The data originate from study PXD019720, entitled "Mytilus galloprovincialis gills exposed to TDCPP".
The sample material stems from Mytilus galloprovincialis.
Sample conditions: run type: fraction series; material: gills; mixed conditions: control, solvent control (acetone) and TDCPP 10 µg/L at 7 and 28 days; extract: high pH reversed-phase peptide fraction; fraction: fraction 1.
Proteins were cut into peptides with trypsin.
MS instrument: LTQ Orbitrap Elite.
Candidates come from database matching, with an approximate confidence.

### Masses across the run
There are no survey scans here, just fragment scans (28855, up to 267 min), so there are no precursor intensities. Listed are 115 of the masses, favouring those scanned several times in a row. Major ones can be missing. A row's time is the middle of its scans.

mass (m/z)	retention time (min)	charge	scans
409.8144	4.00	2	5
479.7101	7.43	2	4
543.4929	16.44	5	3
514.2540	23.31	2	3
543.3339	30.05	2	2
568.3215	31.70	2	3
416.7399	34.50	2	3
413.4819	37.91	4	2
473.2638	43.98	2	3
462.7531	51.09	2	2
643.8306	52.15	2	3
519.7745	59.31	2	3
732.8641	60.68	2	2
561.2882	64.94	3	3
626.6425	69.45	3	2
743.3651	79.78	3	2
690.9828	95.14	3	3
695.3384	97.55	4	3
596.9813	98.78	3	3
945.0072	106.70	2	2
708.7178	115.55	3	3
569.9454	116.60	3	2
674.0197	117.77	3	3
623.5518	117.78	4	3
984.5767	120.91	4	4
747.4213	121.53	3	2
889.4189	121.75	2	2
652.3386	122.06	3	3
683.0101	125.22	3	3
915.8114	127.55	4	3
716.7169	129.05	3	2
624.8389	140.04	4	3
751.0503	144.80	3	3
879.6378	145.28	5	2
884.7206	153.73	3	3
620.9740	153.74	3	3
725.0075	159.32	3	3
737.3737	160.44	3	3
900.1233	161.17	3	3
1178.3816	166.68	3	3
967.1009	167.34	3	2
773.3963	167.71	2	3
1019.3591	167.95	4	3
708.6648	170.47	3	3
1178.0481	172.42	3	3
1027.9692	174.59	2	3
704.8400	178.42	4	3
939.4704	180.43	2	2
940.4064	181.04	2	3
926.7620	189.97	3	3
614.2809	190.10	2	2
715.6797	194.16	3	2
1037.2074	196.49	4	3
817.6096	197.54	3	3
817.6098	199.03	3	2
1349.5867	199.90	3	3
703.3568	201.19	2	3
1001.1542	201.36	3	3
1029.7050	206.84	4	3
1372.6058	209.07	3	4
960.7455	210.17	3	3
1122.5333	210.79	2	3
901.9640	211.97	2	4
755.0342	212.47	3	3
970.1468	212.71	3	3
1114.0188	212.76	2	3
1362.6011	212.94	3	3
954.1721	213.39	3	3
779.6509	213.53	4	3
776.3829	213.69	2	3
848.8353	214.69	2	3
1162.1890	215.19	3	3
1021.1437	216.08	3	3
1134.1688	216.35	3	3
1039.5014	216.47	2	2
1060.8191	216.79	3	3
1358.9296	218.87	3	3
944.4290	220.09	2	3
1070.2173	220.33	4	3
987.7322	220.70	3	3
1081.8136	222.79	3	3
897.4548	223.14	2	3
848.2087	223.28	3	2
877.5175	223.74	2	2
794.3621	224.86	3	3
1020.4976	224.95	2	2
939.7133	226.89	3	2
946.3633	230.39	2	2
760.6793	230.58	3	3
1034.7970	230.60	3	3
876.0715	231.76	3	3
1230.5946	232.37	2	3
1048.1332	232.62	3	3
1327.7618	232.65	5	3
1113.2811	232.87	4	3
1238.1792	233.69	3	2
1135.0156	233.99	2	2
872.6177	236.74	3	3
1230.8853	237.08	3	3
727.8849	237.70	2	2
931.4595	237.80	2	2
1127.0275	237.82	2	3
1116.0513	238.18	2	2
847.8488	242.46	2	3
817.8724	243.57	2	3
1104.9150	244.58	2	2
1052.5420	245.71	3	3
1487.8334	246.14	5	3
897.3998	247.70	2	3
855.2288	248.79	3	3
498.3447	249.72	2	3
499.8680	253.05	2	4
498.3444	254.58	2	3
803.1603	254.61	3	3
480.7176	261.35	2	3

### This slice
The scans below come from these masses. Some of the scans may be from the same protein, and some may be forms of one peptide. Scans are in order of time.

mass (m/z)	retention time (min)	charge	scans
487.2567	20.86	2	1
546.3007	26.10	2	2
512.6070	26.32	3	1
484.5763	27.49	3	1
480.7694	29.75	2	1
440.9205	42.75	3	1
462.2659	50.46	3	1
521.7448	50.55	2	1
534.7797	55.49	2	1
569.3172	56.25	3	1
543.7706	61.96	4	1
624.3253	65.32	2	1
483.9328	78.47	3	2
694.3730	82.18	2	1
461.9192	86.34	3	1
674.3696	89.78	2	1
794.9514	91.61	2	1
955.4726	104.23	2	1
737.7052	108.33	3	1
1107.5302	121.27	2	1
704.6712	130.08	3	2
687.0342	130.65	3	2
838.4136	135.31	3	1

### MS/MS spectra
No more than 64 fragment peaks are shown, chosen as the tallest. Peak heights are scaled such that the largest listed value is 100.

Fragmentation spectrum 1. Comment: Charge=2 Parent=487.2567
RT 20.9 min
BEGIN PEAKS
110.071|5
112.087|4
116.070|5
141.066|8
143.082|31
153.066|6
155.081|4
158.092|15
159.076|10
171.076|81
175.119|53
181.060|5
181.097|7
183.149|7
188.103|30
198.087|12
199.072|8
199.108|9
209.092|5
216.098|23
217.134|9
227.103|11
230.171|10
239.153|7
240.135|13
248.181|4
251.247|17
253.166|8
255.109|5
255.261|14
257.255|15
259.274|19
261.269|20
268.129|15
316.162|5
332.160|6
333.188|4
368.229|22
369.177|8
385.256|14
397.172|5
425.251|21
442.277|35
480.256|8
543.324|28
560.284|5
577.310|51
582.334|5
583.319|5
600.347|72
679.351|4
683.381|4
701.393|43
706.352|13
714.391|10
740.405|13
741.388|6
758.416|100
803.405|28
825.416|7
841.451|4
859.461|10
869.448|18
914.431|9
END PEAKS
What it could be:
- NTGTGTGPIR [very high, 99%]
Fragment assignments:
y1+	175.12
y3+	385.26
y4+	442.28
y5+	543.32
y6+	600.35
y7+	701.39
y8+	758.42
y9+	859.46
b2+	216.10
y1-NH3+	158.09
y3-NH3+	368.23
y4-NH3+	425.25
y6-H2O+	582.33
y6-NH3+	583.32
y7-H2O+	683.38
y8-H2O+	740.41
y8-NH3+	741.39
y9-H2O+	841.45
b2-H2O+	198.09
b2-NH3+	199.07
b3-H2O+	255.11
a2+	188.10
internal-TG-H2O	141.07
internal-GP	155.08
internal-TG	159.08
imm. R-NH3	112.09

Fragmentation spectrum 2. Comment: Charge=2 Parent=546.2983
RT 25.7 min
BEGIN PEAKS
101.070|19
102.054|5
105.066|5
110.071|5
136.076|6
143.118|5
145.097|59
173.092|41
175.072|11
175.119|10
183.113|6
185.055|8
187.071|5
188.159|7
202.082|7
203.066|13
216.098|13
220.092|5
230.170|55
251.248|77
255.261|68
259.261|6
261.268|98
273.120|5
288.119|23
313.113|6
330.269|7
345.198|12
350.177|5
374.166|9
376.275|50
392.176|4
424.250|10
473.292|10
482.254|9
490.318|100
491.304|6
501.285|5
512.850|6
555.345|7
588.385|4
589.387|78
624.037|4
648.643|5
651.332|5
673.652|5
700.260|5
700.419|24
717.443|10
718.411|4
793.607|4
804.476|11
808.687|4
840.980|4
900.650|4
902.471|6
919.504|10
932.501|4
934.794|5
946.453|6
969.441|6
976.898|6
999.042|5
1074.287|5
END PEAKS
What it could be:
- TADSQVNK(tmt) [very high, 99%]
Fragment assignments:
y1+	376.28
y2+	490.32
y3+	589.39
y4+	717.44
y5+	804.48
y6+	919.50
b2+	173.09
b3+	288.12
y2-NH3+	473.29
y4-NH3+	700.42
y6-NH3+	902.47
a2+	145.10
internal-DS-CO	175.07
internal-DS-H2O	185.06
internal-AD	187.07
internal-DS	203.07
internal-SQ	216.10
imm. Q	101.07
whole tag	230.17

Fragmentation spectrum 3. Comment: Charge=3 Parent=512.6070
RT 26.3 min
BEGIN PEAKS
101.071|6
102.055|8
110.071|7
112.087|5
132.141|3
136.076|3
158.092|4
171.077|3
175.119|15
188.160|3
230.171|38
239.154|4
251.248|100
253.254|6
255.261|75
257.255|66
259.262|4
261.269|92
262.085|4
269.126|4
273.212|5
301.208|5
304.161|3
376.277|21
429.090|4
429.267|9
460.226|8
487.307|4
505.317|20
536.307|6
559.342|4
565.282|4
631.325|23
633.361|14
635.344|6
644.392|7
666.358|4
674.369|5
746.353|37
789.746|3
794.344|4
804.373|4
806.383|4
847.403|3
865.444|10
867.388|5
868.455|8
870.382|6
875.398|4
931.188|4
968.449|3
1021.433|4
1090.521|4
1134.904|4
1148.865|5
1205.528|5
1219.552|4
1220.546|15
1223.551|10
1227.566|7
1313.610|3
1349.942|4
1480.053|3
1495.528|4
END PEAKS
What it could be:
- (tmt)-AQSDDEREK(tmt) [very high, 99%]
Fragment assignments:
y1+	376.28
y2+	505.32
b1+	301.21
b2+	429.27
b4+	631.33
b5+	746.35
b6+	875.40
y2-H2O+	487.31
y3-NH3+	644.39
y7-NH3+	1090.52
a1+	273.21
a6+	847.40
imm. Q	101.07
imm. E	102.06
imm. R-NH3	112.09
whole tag	230.17

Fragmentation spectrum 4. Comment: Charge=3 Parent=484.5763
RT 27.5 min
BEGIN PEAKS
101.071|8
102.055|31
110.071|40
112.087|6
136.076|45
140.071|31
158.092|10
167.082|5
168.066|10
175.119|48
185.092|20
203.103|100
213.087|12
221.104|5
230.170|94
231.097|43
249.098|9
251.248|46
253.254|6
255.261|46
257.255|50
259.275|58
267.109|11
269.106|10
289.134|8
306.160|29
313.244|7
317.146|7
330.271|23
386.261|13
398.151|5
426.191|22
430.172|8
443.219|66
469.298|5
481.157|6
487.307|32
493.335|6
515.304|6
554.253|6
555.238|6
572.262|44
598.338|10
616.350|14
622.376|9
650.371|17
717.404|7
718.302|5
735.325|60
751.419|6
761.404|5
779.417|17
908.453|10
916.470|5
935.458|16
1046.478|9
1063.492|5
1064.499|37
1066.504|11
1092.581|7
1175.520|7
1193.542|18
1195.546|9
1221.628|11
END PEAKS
What it could be:
- TEEK(tmt)YEHMR [very high, 99%]
Fragment assignments:
y1+	175.12
y2+	306.16
y3+	443.22
y4+	572.26
y5+	735.33
y6+	1092.58
y7+	1221.63
b2+	231.10
b4+	717.40
y1-NH3+	158.09
y2-NH3+	289.13
y3-NH3+	426.19
y4-H2O+	554.25
y4-NH3+	555.24
y5-NH3+	718.30
b2-H2O+	213.09
a2+	203.10
internal-EH-H2O	249.10
internal-EH	267.11
internal-HM	269.11
internal-EHM	398.15
internal-YEH	430.17
internal-EK(tmt)-H2O	469.30
internal-EK(tmt)	487.31
internal-EEK(tmt)-H2O	598.34
internal-EEK(tmt)	616.35
internal-EK(tmt)Y	650.37
internal-EEK(tmt)Y	779.42
imm. E	102.06
imm. H	110.07
imm. R-NH3	112.09
imm. Y	136.08
whole tag	230.17

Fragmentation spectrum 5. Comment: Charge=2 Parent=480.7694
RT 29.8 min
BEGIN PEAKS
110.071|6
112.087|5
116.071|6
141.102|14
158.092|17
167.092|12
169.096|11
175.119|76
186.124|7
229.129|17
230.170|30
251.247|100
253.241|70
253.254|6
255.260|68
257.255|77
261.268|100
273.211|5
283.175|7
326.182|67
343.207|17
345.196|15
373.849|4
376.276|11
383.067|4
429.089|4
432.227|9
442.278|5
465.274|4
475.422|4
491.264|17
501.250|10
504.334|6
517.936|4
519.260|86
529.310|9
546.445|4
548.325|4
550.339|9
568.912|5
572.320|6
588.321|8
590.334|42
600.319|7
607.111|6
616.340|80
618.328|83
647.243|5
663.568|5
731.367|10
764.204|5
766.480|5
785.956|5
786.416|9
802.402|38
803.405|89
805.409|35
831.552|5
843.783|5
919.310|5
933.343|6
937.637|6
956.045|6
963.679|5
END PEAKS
What it could be:
- (tmt)-DSSVPAR [very high, 98%]
Fragment assignments:
y1+	175.12
y3+	343.21
y4+	442.28
y5+	529.31
y6+	616.34
b1+	345.20
b2+	432.23
b3+	519.26
b4+	618.33
b6+	786.42
y1-NH3+	158.09
y2-NH3+	229.13
y3-NH3+	326.18
b3-H2O+	501.25
b4-H2O+	600.32
a3+	491.26
a4+	590.33
imm. R-NH3	112.09
whole tag	230.17

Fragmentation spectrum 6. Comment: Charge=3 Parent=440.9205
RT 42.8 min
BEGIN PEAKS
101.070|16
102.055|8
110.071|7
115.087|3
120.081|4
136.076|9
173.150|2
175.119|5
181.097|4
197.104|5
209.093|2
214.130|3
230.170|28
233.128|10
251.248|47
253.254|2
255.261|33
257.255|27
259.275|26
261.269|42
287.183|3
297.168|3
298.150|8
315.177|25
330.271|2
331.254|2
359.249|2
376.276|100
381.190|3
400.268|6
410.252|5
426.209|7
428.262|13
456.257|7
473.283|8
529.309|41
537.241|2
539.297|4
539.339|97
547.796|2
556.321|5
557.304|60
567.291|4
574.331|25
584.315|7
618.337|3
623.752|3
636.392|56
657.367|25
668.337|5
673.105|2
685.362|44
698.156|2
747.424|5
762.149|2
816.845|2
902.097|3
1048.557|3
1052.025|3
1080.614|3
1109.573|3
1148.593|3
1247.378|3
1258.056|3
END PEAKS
What it could be:
- TGRLEQPYK(tmt) [very high, 99%]
Fragment assignments:
y1+	376.28
y2+	539.34
y3+	636.39
b3+	315.18
b4+	428.26
b5+	557.30
b6+	685.36
y1-NH3+	359.25
y4-NH3+	747.42
b3-H2O+	297.17
b3-NH3+	298.15
b4-H2O+	410.25
b5-H2O+	539.30
b6-NH3+	668.34
a3+	287.18
a4+	400.27
a5+	529.31
a6+	657.37
internal-GR	214.13
internal-GRLE	456.26
imm. Q	101.07
imm. E	102.06
imm. Y	136.08
whole tag	230.17

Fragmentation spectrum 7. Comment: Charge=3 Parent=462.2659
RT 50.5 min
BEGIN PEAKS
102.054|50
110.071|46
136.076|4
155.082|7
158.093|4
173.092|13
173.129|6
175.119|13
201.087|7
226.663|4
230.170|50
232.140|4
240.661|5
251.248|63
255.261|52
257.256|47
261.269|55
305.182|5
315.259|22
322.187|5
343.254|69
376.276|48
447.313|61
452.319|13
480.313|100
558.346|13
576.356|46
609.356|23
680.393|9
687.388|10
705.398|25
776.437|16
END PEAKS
What it could be:
- (tmt)-IHEAEEAK(tmt) [very high, 99%]
Fragment assignments:
y1+	376.28
y2+	447.31
y3+	576.36
y4+	705.40
y5+	776.44
b1+	343.25
b2+	480.31
b2++	240.66
b3+	609.36
b3++	305.18
b4+	680.39
y3-H2O+	558.35
y4-H2O+	687.39
a1+	315.26
a2+	452.32
internal-EA-CO	173.09
internal-EA	201.09
imm. E	102.05
imm. H	110.07
whole tag	230.17

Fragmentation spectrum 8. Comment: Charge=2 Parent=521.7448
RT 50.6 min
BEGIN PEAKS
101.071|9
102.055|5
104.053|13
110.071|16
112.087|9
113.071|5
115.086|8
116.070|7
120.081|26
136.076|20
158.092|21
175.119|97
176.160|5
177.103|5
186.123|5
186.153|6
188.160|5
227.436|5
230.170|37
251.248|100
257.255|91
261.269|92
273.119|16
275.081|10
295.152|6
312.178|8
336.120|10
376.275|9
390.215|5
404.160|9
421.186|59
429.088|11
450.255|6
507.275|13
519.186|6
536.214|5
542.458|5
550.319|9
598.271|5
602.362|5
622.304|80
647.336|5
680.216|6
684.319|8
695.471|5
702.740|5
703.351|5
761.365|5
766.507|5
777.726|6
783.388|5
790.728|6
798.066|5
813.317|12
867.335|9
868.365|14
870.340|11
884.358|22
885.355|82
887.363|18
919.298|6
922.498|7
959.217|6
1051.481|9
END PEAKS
What it could be:
- (tmt)-GYGDMDR [moderate, 75%]
- something else [very low, 25%]
Fragment assignments:
y1+	175.12
y3+	421.19
y4+	536.21
b2+	450.26
b3+	507.28
b4+	622.30
b6+	868.37
y1-NH3+	158.09
y2-NH3+	273.12
y3-NH3+	404.16
y4-NH3+	519.19
internal-YGD	336.12
imm. M	104.05
imm. R-NH3	112.09
imm. Y	136.08
whole tag	230.17

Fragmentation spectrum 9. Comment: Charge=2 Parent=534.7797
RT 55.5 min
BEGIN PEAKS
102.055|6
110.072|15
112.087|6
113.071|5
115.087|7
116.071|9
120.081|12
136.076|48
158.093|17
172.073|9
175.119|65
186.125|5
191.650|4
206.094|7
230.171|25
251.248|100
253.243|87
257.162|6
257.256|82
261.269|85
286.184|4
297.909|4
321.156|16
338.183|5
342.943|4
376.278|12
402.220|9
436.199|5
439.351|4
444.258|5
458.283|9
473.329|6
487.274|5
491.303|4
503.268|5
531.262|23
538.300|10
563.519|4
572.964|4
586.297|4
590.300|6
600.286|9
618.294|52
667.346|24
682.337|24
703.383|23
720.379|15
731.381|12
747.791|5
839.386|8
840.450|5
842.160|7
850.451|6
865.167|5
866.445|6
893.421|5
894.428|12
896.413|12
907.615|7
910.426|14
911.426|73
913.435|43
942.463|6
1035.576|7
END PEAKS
What it could be:
- (tmt)-GDESIYR [low, 60%]
- something else [low, 40%]
Fragment assignments:
y1+	175.12
y2+	338.18
y4+	538.30
y5+	667.35
b2+	402.22
b3+	531.26
b4+	618.29
b5+	731.38
y1-NH3+	158.09
y2-NH3+	321.16
b4-H2O+	600.29
a3+	503.27
a4+	590.30
a5+	703.38
imm. E	102.06
imm. R-NH3	112.09
imm. Y	136.08
whole tag	230.17

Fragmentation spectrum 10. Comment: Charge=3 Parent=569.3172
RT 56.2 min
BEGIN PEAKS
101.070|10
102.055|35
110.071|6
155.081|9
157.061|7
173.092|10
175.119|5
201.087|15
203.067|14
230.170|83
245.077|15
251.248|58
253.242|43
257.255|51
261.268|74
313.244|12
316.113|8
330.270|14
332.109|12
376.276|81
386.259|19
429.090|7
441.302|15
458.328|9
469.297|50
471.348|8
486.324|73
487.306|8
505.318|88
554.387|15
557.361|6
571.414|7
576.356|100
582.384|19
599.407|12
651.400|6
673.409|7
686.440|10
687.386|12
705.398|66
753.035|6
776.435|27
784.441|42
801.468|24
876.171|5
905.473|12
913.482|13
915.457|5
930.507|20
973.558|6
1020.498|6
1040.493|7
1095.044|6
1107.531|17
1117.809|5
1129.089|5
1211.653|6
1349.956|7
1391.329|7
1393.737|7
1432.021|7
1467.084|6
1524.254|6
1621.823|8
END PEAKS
What it could be:
- QK(tmt)ISDEAEAEK(tmt) [very high, 99%]
Fragment assignments:
y1+	376.28
y2+	505.32
y3+	576.36
y4+	705.40
y5+	776.44
y6+	905.47
y7+	1020.50
y8+	1107.53
b2+	486.32
b3+	599.41
b4+	686.44
b5+	801.47
b6+	930.51
y2-H2O+	487.31
y4-H2O+	687.39
b2-NH3+	469.30
b3-NH3+	582.38
b5-NH3+	784.44
b6-NH3+	913.48
a1+	101.07
a2+	458.33
a3+	571.41
internal-EA-CO	173.09
internal-EA	201.09
internal-SD	203.07
internal-DE	245.08
internal-DEA	316.11
internal-SDE	332.11
internal-K(tmt)I	471.35
internal-K(tmt)ISD	673.41
imm. E	102.06
whole tag	230.17

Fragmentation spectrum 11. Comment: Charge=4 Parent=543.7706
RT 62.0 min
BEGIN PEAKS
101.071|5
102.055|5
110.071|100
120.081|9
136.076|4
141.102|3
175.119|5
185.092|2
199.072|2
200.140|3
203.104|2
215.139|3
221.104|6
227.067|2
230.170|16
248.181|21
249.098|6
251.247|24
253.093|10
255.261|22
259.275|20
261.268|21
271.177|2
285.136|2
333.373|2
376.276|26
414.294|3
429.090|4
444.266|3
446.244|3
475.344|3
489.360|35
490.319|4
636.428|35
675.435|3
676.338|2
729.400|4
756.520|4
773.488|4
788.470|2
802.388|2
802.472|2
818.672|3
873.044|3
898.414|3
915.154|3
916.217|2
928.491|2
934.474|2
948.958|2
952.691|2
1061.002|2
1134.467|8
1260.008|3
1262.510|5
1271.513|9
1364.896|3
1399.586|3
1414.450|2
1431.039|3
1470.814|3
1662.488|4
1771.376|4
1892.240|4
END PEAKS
What it could be:
- (tmt)-HDTEEGEEDQHFLK(tmt) [high, 90%]
Fragment assignments:
y1+	376.28
y2+	489.36
y3+	636.43
y4+	773.49
b6+	898.41
b9+	1271.51
b10+	1399.59
internal-HF	285.14
imm. Q	101.07
imm. E	102.06
imm. H	110.07
imm. F	120.08
whole tag	230.17

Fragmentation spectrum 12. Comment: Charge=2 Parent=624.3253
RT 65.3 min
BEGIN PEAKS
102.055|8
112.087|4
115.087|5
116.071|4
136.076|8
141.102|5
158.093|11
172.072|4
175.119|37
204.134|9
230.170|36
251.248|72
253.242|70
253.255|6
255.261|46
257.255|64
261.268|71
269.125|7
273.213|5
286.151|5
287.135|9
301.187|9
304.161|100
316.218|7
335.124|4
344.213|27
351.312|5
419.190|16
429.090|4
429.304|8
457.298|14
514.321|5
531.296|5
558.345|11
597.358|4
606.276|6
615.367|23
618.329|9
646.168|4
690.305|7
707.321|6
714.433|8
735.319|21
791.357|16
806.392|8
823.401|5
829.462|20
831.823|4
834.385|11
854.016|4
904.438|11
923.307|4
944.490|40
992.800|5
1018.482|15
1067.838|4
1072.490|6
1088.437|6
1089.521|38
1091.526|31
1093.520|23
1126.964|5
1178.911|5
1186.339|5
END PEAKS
What it could be:
- (tmt)-NLTGVDDER [very high, 99%]
Fragment assignments:
y1+	175.12
y2+	304.16
y3+	419.19
y6+	690.31
y7+	791.36
y8+	904.44
b1+	344.21
b2+	457.30
b3+	558.35
b4+	615.37
b5+	714.43
b6+	829.46
b7+	944.49
y1-NH3+	158.09
y2-H2O+	286.15
y2-NH3+	287.14
b4-H2O+	597.36
a1+	316.22
a2+	429.30
imm. E	102.06
imm. R-NH3	112.09
whole tag	230.17

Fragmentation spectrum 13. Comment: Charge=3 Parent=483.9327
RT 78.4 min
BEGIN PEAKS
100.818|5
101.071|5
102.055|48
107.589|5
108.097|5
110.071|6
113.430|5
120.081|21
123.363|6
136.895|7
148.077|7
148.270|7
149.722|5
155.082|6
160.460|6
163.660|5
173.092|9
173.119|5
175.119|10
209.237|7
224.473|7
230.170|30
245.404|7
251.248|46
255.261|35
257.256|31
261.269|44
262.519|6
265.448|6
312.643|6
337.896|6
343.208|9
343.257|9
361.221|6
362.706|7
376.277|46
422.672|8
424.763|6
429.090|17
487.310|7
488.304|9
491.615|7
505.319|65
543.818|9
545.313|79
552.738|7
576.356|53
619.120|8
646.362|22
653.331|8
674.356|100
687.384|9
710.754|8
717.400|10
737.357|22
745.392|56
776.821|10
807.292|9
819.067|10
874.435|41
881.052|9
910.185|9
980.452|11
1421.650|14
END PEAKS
Compared with scan 10, the neutral mass is about 256.15 Da lighter. Recurring here: that scan's y1+, y2+ and y3+. Moved by the same mass: that scan's b3+ to 343.26 (b1+ here), b5+ to 545.31 (b3+ here), b6+ to 674.36 (b4+ here).
What it could be:
- (tmt)-ISDEAEAEK(tmt) [very high, 99%]
Fragment assignments:
y1+	376.28
y2+	505.32
y3+	576.36
b1+	343.26
b3+	545.31
b4+	674.36
b5+	745.39
b6+	874.44
y2-H2O+	487.31
y4-H2O+	687.38
a4+	646.36
a5+	717.40
imm. E	102.06
whole tag	230.17

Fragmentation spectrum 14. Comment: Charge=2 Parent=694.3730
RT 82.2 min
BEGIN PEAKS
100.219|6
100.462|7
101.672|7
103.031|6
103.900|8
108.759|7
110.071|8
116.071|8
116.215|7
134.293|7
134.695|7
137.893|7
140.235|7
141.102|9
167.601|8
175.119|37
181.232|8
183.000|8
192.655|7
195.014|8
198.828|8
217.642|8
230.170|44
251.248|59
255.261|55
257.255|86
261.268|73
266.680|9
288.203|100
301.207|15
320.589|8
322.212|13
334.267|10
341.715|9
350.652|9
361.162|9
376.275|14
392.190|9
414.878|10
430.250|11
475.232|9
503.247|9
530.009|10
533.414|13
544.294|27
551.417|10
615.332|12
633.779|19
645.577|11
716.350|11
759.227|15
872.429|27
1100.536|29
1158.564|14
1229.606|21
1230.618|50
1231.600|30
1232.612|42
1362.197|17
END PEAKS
What it could be:
- (tmt)-AENAQELDIR [very high, 99%]
Fragment assignments:
y1+	175.12
y2+	288.20
b1+	301.21
b2+	430.25
b3+	544.29
b4+	615.33
b6+	872.43
b8+	1100.54
whole tag	230.17

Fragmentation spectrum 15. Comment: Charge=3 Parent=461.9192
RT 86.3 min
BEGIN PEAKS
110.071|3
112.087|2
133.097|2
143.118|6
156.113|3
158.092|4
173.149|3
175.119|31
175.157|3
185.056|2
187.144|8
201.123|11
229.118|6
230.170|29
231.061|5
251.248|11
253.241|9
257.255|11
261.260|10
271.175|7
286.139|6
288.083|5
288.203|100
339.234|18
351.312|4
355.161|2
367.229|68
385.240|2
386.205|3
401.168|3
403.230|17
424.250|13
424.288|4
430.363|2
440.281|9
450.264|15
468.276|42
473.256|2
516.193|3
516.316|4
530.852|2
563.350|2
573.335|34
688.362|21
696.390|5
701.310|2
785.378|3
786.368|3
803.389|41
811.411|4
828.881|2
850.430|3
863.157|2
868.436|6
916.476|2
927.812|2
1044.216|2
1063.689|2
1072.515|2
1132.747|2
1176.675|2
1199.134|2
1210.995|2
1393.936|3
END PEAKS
What it could be:
- (tmt)-HTLDDGLDIR [very high, 99%]
Fragment assignments:
y1+	175.12
y2+	288.20
y3+	403.23
y4+	516.32
y5+	573.34
y6+	688.36
y7+	803.39
y8+	916.48
b1+	367.23
b2+	468.28
b4+	696.39
b5+	811.41
b6+	868.44
y1-NH3+	158.09
y2-NH3+	271.18
y3-NH3+	386.21
y7-H2O+	785.38
y7-NH3+	786.37
b2-H2O+	450.26
b3-H2O+	563.35
b6-H2O+	850.43
a1+	339.23
a2+	440.28
internal-LD-CO	201.12
internal-LD	229.12
internal-DD	231.06
internal-DGL	286.14
internal-DDG	288.08
internal-LDDG	401.17
imm. H	110.07
imm. R-NH3	112.09
whole tag	230.17

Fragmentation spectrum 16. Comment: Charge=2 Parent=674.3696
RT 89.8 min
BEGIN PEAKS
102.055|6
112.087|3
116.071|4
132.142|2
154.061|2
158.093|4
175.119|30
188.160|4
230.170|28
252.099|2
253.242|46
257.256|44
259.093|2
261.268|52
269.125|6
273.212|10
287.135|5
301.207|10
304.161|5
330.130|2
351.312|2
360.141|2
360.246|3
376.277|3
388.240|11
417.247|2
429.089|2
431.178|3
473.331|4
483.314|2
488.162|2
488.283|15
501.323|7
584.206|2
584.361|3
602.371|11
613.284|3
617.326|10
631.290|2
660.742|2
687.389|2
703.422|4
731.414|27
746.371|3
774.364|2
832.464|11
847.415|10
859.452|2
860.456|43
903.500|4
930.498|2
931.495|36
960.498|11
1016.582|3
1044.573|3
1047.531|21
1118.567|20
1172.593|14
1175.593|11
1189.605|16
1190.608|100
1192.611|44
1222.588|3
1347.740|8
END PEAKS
What it could be:
- (tmt)-ASLTEEAIER [very high, 99%]
Fragment assignments:
y1+	175.12
y2+	304.16
y3+	417.25
y4+	488.28
y5+	617.33
y6+	746.37
y7+	847.42
y8+	960.50
y9+	1047.53
b1+	301.21
b2+	388.24
b3+	501.32
b4+	602.37
b5+	731.41
b6+	860.46
b7+	931.50
b8+	1044.57
y1-NH3+	158.09
y2-NH3+	287.14
b3-H2O+	483.31
b4-H2O+	584.36
a1+	273.21
a2+	360.25
a3+	473.33
a5+	703.42
a6+	832.46
a7+	903.50
a8+	1016.58
precursor+	1347.74
internal-EEA	330.13
internal-TEE	360.14
internal-TEEA	431.18
imm. E	102.06
imm. R-NH3	112.09
whole tag	230.17

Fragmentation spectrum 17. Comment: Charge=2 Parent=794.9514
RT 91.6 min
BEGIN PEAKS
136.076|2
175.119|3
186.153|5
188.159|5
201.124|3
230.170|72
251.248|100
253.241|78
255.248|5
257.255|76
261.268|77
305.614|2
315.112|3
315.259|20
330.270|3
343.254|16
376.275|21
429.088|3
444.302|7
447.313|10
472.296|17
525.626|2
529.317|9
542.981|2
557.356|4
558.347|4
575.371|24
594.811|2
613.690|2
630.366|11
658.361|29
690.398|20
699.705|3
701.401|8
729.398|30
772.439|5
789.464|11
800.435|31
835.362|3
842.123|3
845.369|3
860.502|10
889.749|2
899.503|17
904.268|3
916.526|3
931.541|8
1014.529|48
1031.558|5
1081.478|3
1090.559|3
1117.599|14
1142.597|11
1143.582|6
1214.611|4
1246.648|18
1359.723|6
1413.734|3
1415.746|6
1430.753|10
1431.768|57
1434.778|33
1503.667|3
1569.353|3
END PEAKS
What it could be:
- (tmt)-IEGEAAVDQAK(tmt) [very high, 99%]
Fragment assignments:
y1+	376.28
y2+	447.31
y3+	575.37
y4+	690.40
y5+	789.46
y6+	860.50
y7+	931.54
y9+	1117.60
y10+	1246.65
b1+	343.25
b2+	472.30
b3+	529.32
b4+	658.36
b5+	729.40
b6+	800.44
b7+	899.50
b8+	1014.53
b9+	1142.60
y3-NH3+	558.35
y5-NH3+	772.44
a1+	315.26
a2+	444.30
a4+	630.37
a5+	701.40
whole tag	230.17

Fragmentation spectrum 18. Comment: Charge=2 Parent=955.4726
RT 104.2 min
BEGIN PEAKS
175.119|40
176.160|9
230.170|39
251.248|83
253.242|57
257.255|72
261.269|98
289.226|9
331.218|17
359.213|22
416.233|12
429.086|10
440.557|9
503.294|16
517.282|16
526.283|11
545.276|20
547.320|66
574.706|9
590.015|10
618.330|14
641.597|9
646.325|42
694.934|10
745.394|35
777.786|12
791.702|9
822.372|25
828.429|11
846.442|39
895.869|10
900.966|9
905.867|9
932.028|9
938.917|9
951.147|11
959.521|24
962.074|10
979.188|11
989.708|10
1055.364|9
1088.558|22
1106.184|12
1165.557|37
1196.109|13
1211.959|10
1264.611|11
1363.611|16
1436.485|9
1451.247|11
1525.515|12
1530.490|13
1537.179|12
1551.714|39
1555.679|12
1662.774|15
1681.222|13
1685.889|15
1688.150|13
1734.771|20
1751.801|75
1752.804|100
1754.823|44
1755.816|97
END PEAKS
What it could be:
- (tmt)-EGETVTIEC(cam)DTTGIR [very high, 99%]
Fragment assignments:
y1+	175.12
y5+	547.32
y7+	822.37
y10+	1165.56
y11+	1264.61
y14+	1551.71
b1+	359.21
b2+	416.23
b3+	545.28
b4+	646.33
b5+	745.39
b6+	846.44
b7+	959.52
b8+	1088.56
b10+	1363.61
b6-H2O+	828.43
a1+	331.22
a3+	517.28
a4+	618.33
whole tag	230.17

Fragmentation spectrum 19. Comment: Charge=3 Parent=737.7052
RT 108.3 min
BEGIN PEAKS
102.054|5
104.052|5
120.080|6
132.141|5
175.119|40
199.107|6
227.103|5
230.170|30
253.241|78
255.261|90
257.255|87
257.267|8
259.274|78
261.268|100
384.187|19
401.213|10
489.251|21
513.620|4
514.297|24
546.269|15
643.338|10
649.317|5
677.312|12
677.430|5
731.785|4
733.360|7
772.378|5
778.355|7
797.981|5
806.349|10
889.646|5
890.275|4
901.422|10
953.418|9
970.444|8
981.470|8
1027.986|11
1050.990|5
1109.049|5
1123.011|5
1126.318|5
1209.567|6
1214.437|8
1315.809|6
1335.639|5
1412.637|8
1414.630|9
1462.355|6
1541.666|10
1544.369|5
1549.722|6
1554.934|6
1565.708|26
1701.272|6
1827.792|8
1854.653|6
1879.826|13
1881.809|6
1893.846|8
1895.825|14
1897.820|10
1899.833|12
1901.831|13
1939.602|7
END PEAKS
What it could be:
- (tmt)-GSDGMEFK(tmt)EEELPER [very high, 99%]
Fragment assignments:
y1+	175.12
y3+	401.21
y4+	514.30
y5+	643.34
y6+	772.38
y7+	901.42
b3+	489.25
b4+	546.27
b5+	677.31
b6+	806.35
b7+	953.42
y3-NH3+	384.19
a5+	649.32
a6+	778.36
imm. E	102.05
imm. M	104.05
imm. F	120.08
whole tag	230.17

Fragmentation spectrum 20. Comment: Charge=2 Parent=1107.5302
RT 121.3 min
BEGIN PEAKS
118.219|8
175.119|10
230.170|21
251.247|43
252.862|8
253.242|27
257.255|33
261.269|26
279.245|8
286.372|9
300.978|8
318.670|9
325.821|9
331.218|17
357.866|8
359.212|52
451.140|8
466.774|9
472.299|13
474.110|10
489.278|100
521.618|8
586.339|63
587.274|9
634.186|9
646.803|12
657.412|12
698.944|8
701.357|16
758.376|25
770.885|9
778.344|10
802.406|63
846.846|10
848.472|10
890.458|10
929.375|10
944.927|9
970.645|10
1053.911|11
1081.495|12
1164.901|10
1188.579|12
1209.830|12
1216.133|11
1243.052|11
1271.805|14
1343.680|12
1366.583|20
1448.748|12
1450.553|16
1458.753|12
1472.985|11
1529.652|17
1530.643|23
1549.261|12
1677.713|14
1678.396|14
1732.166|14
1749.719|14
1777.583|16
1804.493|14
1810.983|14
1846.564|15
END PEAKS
What it could be:
- (tmt)-EINVYGNDYDTPDGTGVR [very high, 98%]
Fragment assignments:
y1+	175.12
y5+	489.28
y7+	701.36
y8+	802.41
y13+	1366.58
y14+	1529.65
b1+	359.21
b2+	472.30
b3+	586.34
b5+	848.47
y6-NH3+	587.27
a1+	331.22
whole tag	230.17
y14+ isotope	1530.64

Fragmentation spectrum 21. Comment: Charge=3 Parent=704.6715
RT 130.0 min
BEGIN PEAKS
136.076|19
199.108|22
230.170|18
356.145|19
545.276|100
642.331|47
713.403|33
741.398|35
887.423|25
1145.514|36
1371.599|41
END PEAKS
What it could be:
- (tmt)-AEDPVPEEEYEFSSVR [high, 90%]
Fragment assignments:
y7+	887.42
y9+	1145.51
y11+	1371.60
b3+	545.28
b4+	642.33
b5+	741.40
a5+	713.40
internal-PEE	356.15
imm. Y	136.08
whole tag	230.17

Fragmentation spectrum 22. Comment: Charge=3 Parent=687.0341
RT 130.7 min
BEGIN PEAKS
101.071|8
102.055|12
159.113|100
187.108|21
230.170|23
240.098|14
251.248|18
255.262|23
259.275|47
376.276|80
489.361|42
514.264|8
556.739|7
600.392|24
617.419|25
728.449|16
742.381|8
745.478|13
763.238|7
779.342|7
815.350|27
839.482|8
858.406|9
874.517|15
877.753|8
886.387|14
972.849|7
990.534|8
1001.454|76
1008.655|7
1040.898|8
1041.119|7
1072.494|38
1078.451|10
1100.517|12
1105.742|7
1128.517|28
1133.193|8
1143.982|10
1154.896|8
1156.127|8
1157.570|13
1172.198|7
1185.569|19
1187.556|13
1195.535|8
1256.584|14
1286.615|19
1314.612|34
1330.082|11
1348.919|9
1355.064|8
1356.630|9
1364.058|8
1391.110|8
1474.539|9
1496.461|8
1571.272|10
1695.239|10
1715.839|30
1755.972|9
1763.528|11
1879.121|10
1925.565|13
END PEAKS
What it could be:
- SVADDERIDALEQQLK(tmt) [very high, 99%]
Fragment assignments:
y1+	376.28
y2+	489.36
y3+	617.42
y4+	745.48
y5+	874.52
b2+	187.11
b9+	1001.45
b10+	1072.49
b11+	1185.57
b12+	1314.61
y3-NH3+	600.39
y4-NH3+	728.45
a2+	159.11
a12+	1286.62
internal-DERI	514.26
imm. Q	101.07
imm. E	102.06
whole tag	230.17

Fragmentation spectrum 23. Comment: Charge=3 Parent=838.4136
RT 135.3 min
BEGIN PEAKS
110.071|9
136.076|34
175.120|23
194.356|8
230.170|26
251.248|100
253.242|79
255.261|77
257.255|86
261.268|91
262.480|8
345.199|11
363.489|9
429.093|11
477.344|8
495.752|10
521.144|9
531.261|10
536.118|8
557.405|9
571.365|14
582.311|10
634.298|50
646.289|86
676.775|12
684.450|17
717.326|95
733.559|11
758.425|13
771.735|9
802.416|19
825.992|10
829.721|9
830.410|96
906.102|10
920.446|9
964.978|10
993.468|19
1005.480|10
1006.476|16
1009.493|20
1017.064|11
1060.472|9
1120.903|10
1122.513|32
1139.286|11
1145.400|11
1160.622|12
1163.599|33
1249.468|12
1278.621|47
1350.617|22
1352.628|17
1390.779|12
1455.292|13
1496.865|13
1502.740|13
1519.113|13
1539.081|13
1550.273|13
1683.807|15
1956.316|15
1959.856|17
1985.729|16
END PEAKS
What it could be:
- (tmt)-DADDAIYELN(deam)GK(tmt)DLC(cam)GER [very high, 99%]
Fragment assignments:
y1+	175.12
y5+	634.30
y8+	1163.60
y8++	582.31
y9+	1278.62
y12+	1683.81
b1+	345.20
b3+	531.26
b4+	646.29
b5+	717.33
b6+	830.41
b7+	993.47
b8+	1122.51
b10+	1350.62
y11-H2O+	1502.74
a6+	802.42
imm. Y	136.08
whole tag	230.17

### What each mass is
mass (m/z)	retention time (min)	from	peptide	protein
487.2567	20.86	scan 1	NTGTGTGPIR	Heparan sulfate proteoglycan 2 (Perlecan) (A0A8B6E7A6)
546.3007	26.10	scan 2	TADSQVNK(tmt)	Mitochondria-eating protein C-terminal domain-containing protein (A0A8B6BW48)
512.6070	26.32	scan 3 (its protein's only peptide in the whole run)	(tmt)-AQSDDEREK(tmt)	PH domain-containing protein (A0A8B6GK12) (rests on one peptide)
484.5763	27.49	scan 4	TEEK(tmt)YEHMR	Tropomyosin (A0A8B6F4Z9)
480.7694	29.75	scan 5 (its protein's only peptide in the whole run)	(tmt)-DSSVPAR	Cleavage and polyadenylation specificity factor subunit 5 (A0A8B6C639) (rests on one peptide)
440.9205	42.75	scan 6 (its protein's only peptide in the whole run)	TGRLEQPYK(tmt)	ADP/ATP translocase (A0A8B6GV47) (rests on one peptide)
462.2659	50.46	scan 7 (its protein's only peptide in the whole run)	(tmt)-IHEAEEAK(tmt)	Poly [ADP-ribose] polymerase (A0A8B6H7E1) (rests on one peptide)
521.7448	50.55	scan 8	(tmt)-GYGDMDR (uncertain)	Uncharacterized protein (A0A8B6DTP8), if the peptide is right
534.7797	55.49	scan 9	(tmt)-GDESIYR (uncertain)	a variant or close relative of Major vault protein (A0A8B6C847), if the peptide is right
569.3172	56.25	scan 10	QK(tmt)ISDEAEAEK(tmt)	Major vault protein (A0A8B6C847)
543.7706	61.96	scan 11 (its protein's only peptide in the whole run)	(tmt)-HDTEEGEEDQHFLK(tmt)	Protein FAM183A (A0A8B6HMQ7) (rests on one peptide)
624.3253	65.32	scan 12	(tmt)-NLTGVDDER	UBX domain-containing protein 1 (A0A8B6GPT2)
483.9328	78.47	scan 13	(tmt)-ISDEAEAEK(tmt)	Major vault protein (A0A8B6C847)
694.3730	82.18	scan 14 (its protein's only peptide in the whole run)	(tmt)-AENAQELDIR	NCK adaptor protein 2 (A0A8B6DK55) (rests on one peptide)
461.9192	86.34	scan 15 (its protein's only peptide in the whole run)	(tmt)-HTLDDGLDIR	Cullin-associated NEDD8-dissociated protein 1 (A0A8B6GZC3) (rests on one peptide)
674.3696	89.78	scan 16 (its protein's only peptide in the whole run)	(tmt)-ASLTEEAIER	Collagen, type VI, alpha (A0A8B6EL31) (rests on one peptide)
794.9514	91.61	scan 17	(tmt)-IEGEAAVDQAK(tmt)	Major vault protein (A0A8B6C847)
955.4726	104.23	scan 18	(tmt)-EGETVTIEC(cam)DTTGIR	Heparan sulfate proteoglycan 2 (Perlecan) (A0A8B6E7A6)
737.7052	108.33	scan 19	(tmt)-GSDGMEFK(tmt)EEELPER	LIM zinc-binding domain-containing protein (A0A8B6GV25)
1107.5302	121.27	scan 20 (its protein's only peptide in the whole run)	(tmt)-EINVYGNDYDTPDGTGVR	UDP-glucose 4-epimerase (A0A8B6EYS4) (rests on one peptide)
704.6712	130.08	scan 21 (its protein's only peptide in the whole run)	(tmt)-AEDPVPEEEYEFSSVR	PDZ domain-containing protein (A0A8B6DX56) (rests on one peptide)
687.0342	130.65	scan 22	SVADDERIDALEQQLK(tmt)	Tropomyosin (A0A8B6F4Z9)
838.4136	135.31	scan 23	(tmt)-DADDAIYELN(deam)GK(tmt)DLC(cam)GER	a variant or close relative of Splicing factor, arginine/serine-rich 4/5/6 (A0A8B6FSC3)

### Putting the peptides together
- Scans 1 and 18: 2 peptides of Heparan sulfate proteoglycan 2 (Perlecan) (MGAL_10B066868, A0A8B6E7A6). These scans cover residues 548-562 and 797-806 of its 1704 residues.
- Scans 4 and 22: 2 peptides of Tropomyosin (MGAL_10B038529, A0A8B6F4Z9). These scans cover residues 134-149 and 179-187 of its 284 residues.
- Scans 10, 13 and 17: 3 peptides of Major vault protein (MGAL_10B062589, A0A8B6C847). These scans cover residues 682-692 and 726-736 of its 858 residues. Scan 9 may belong here too.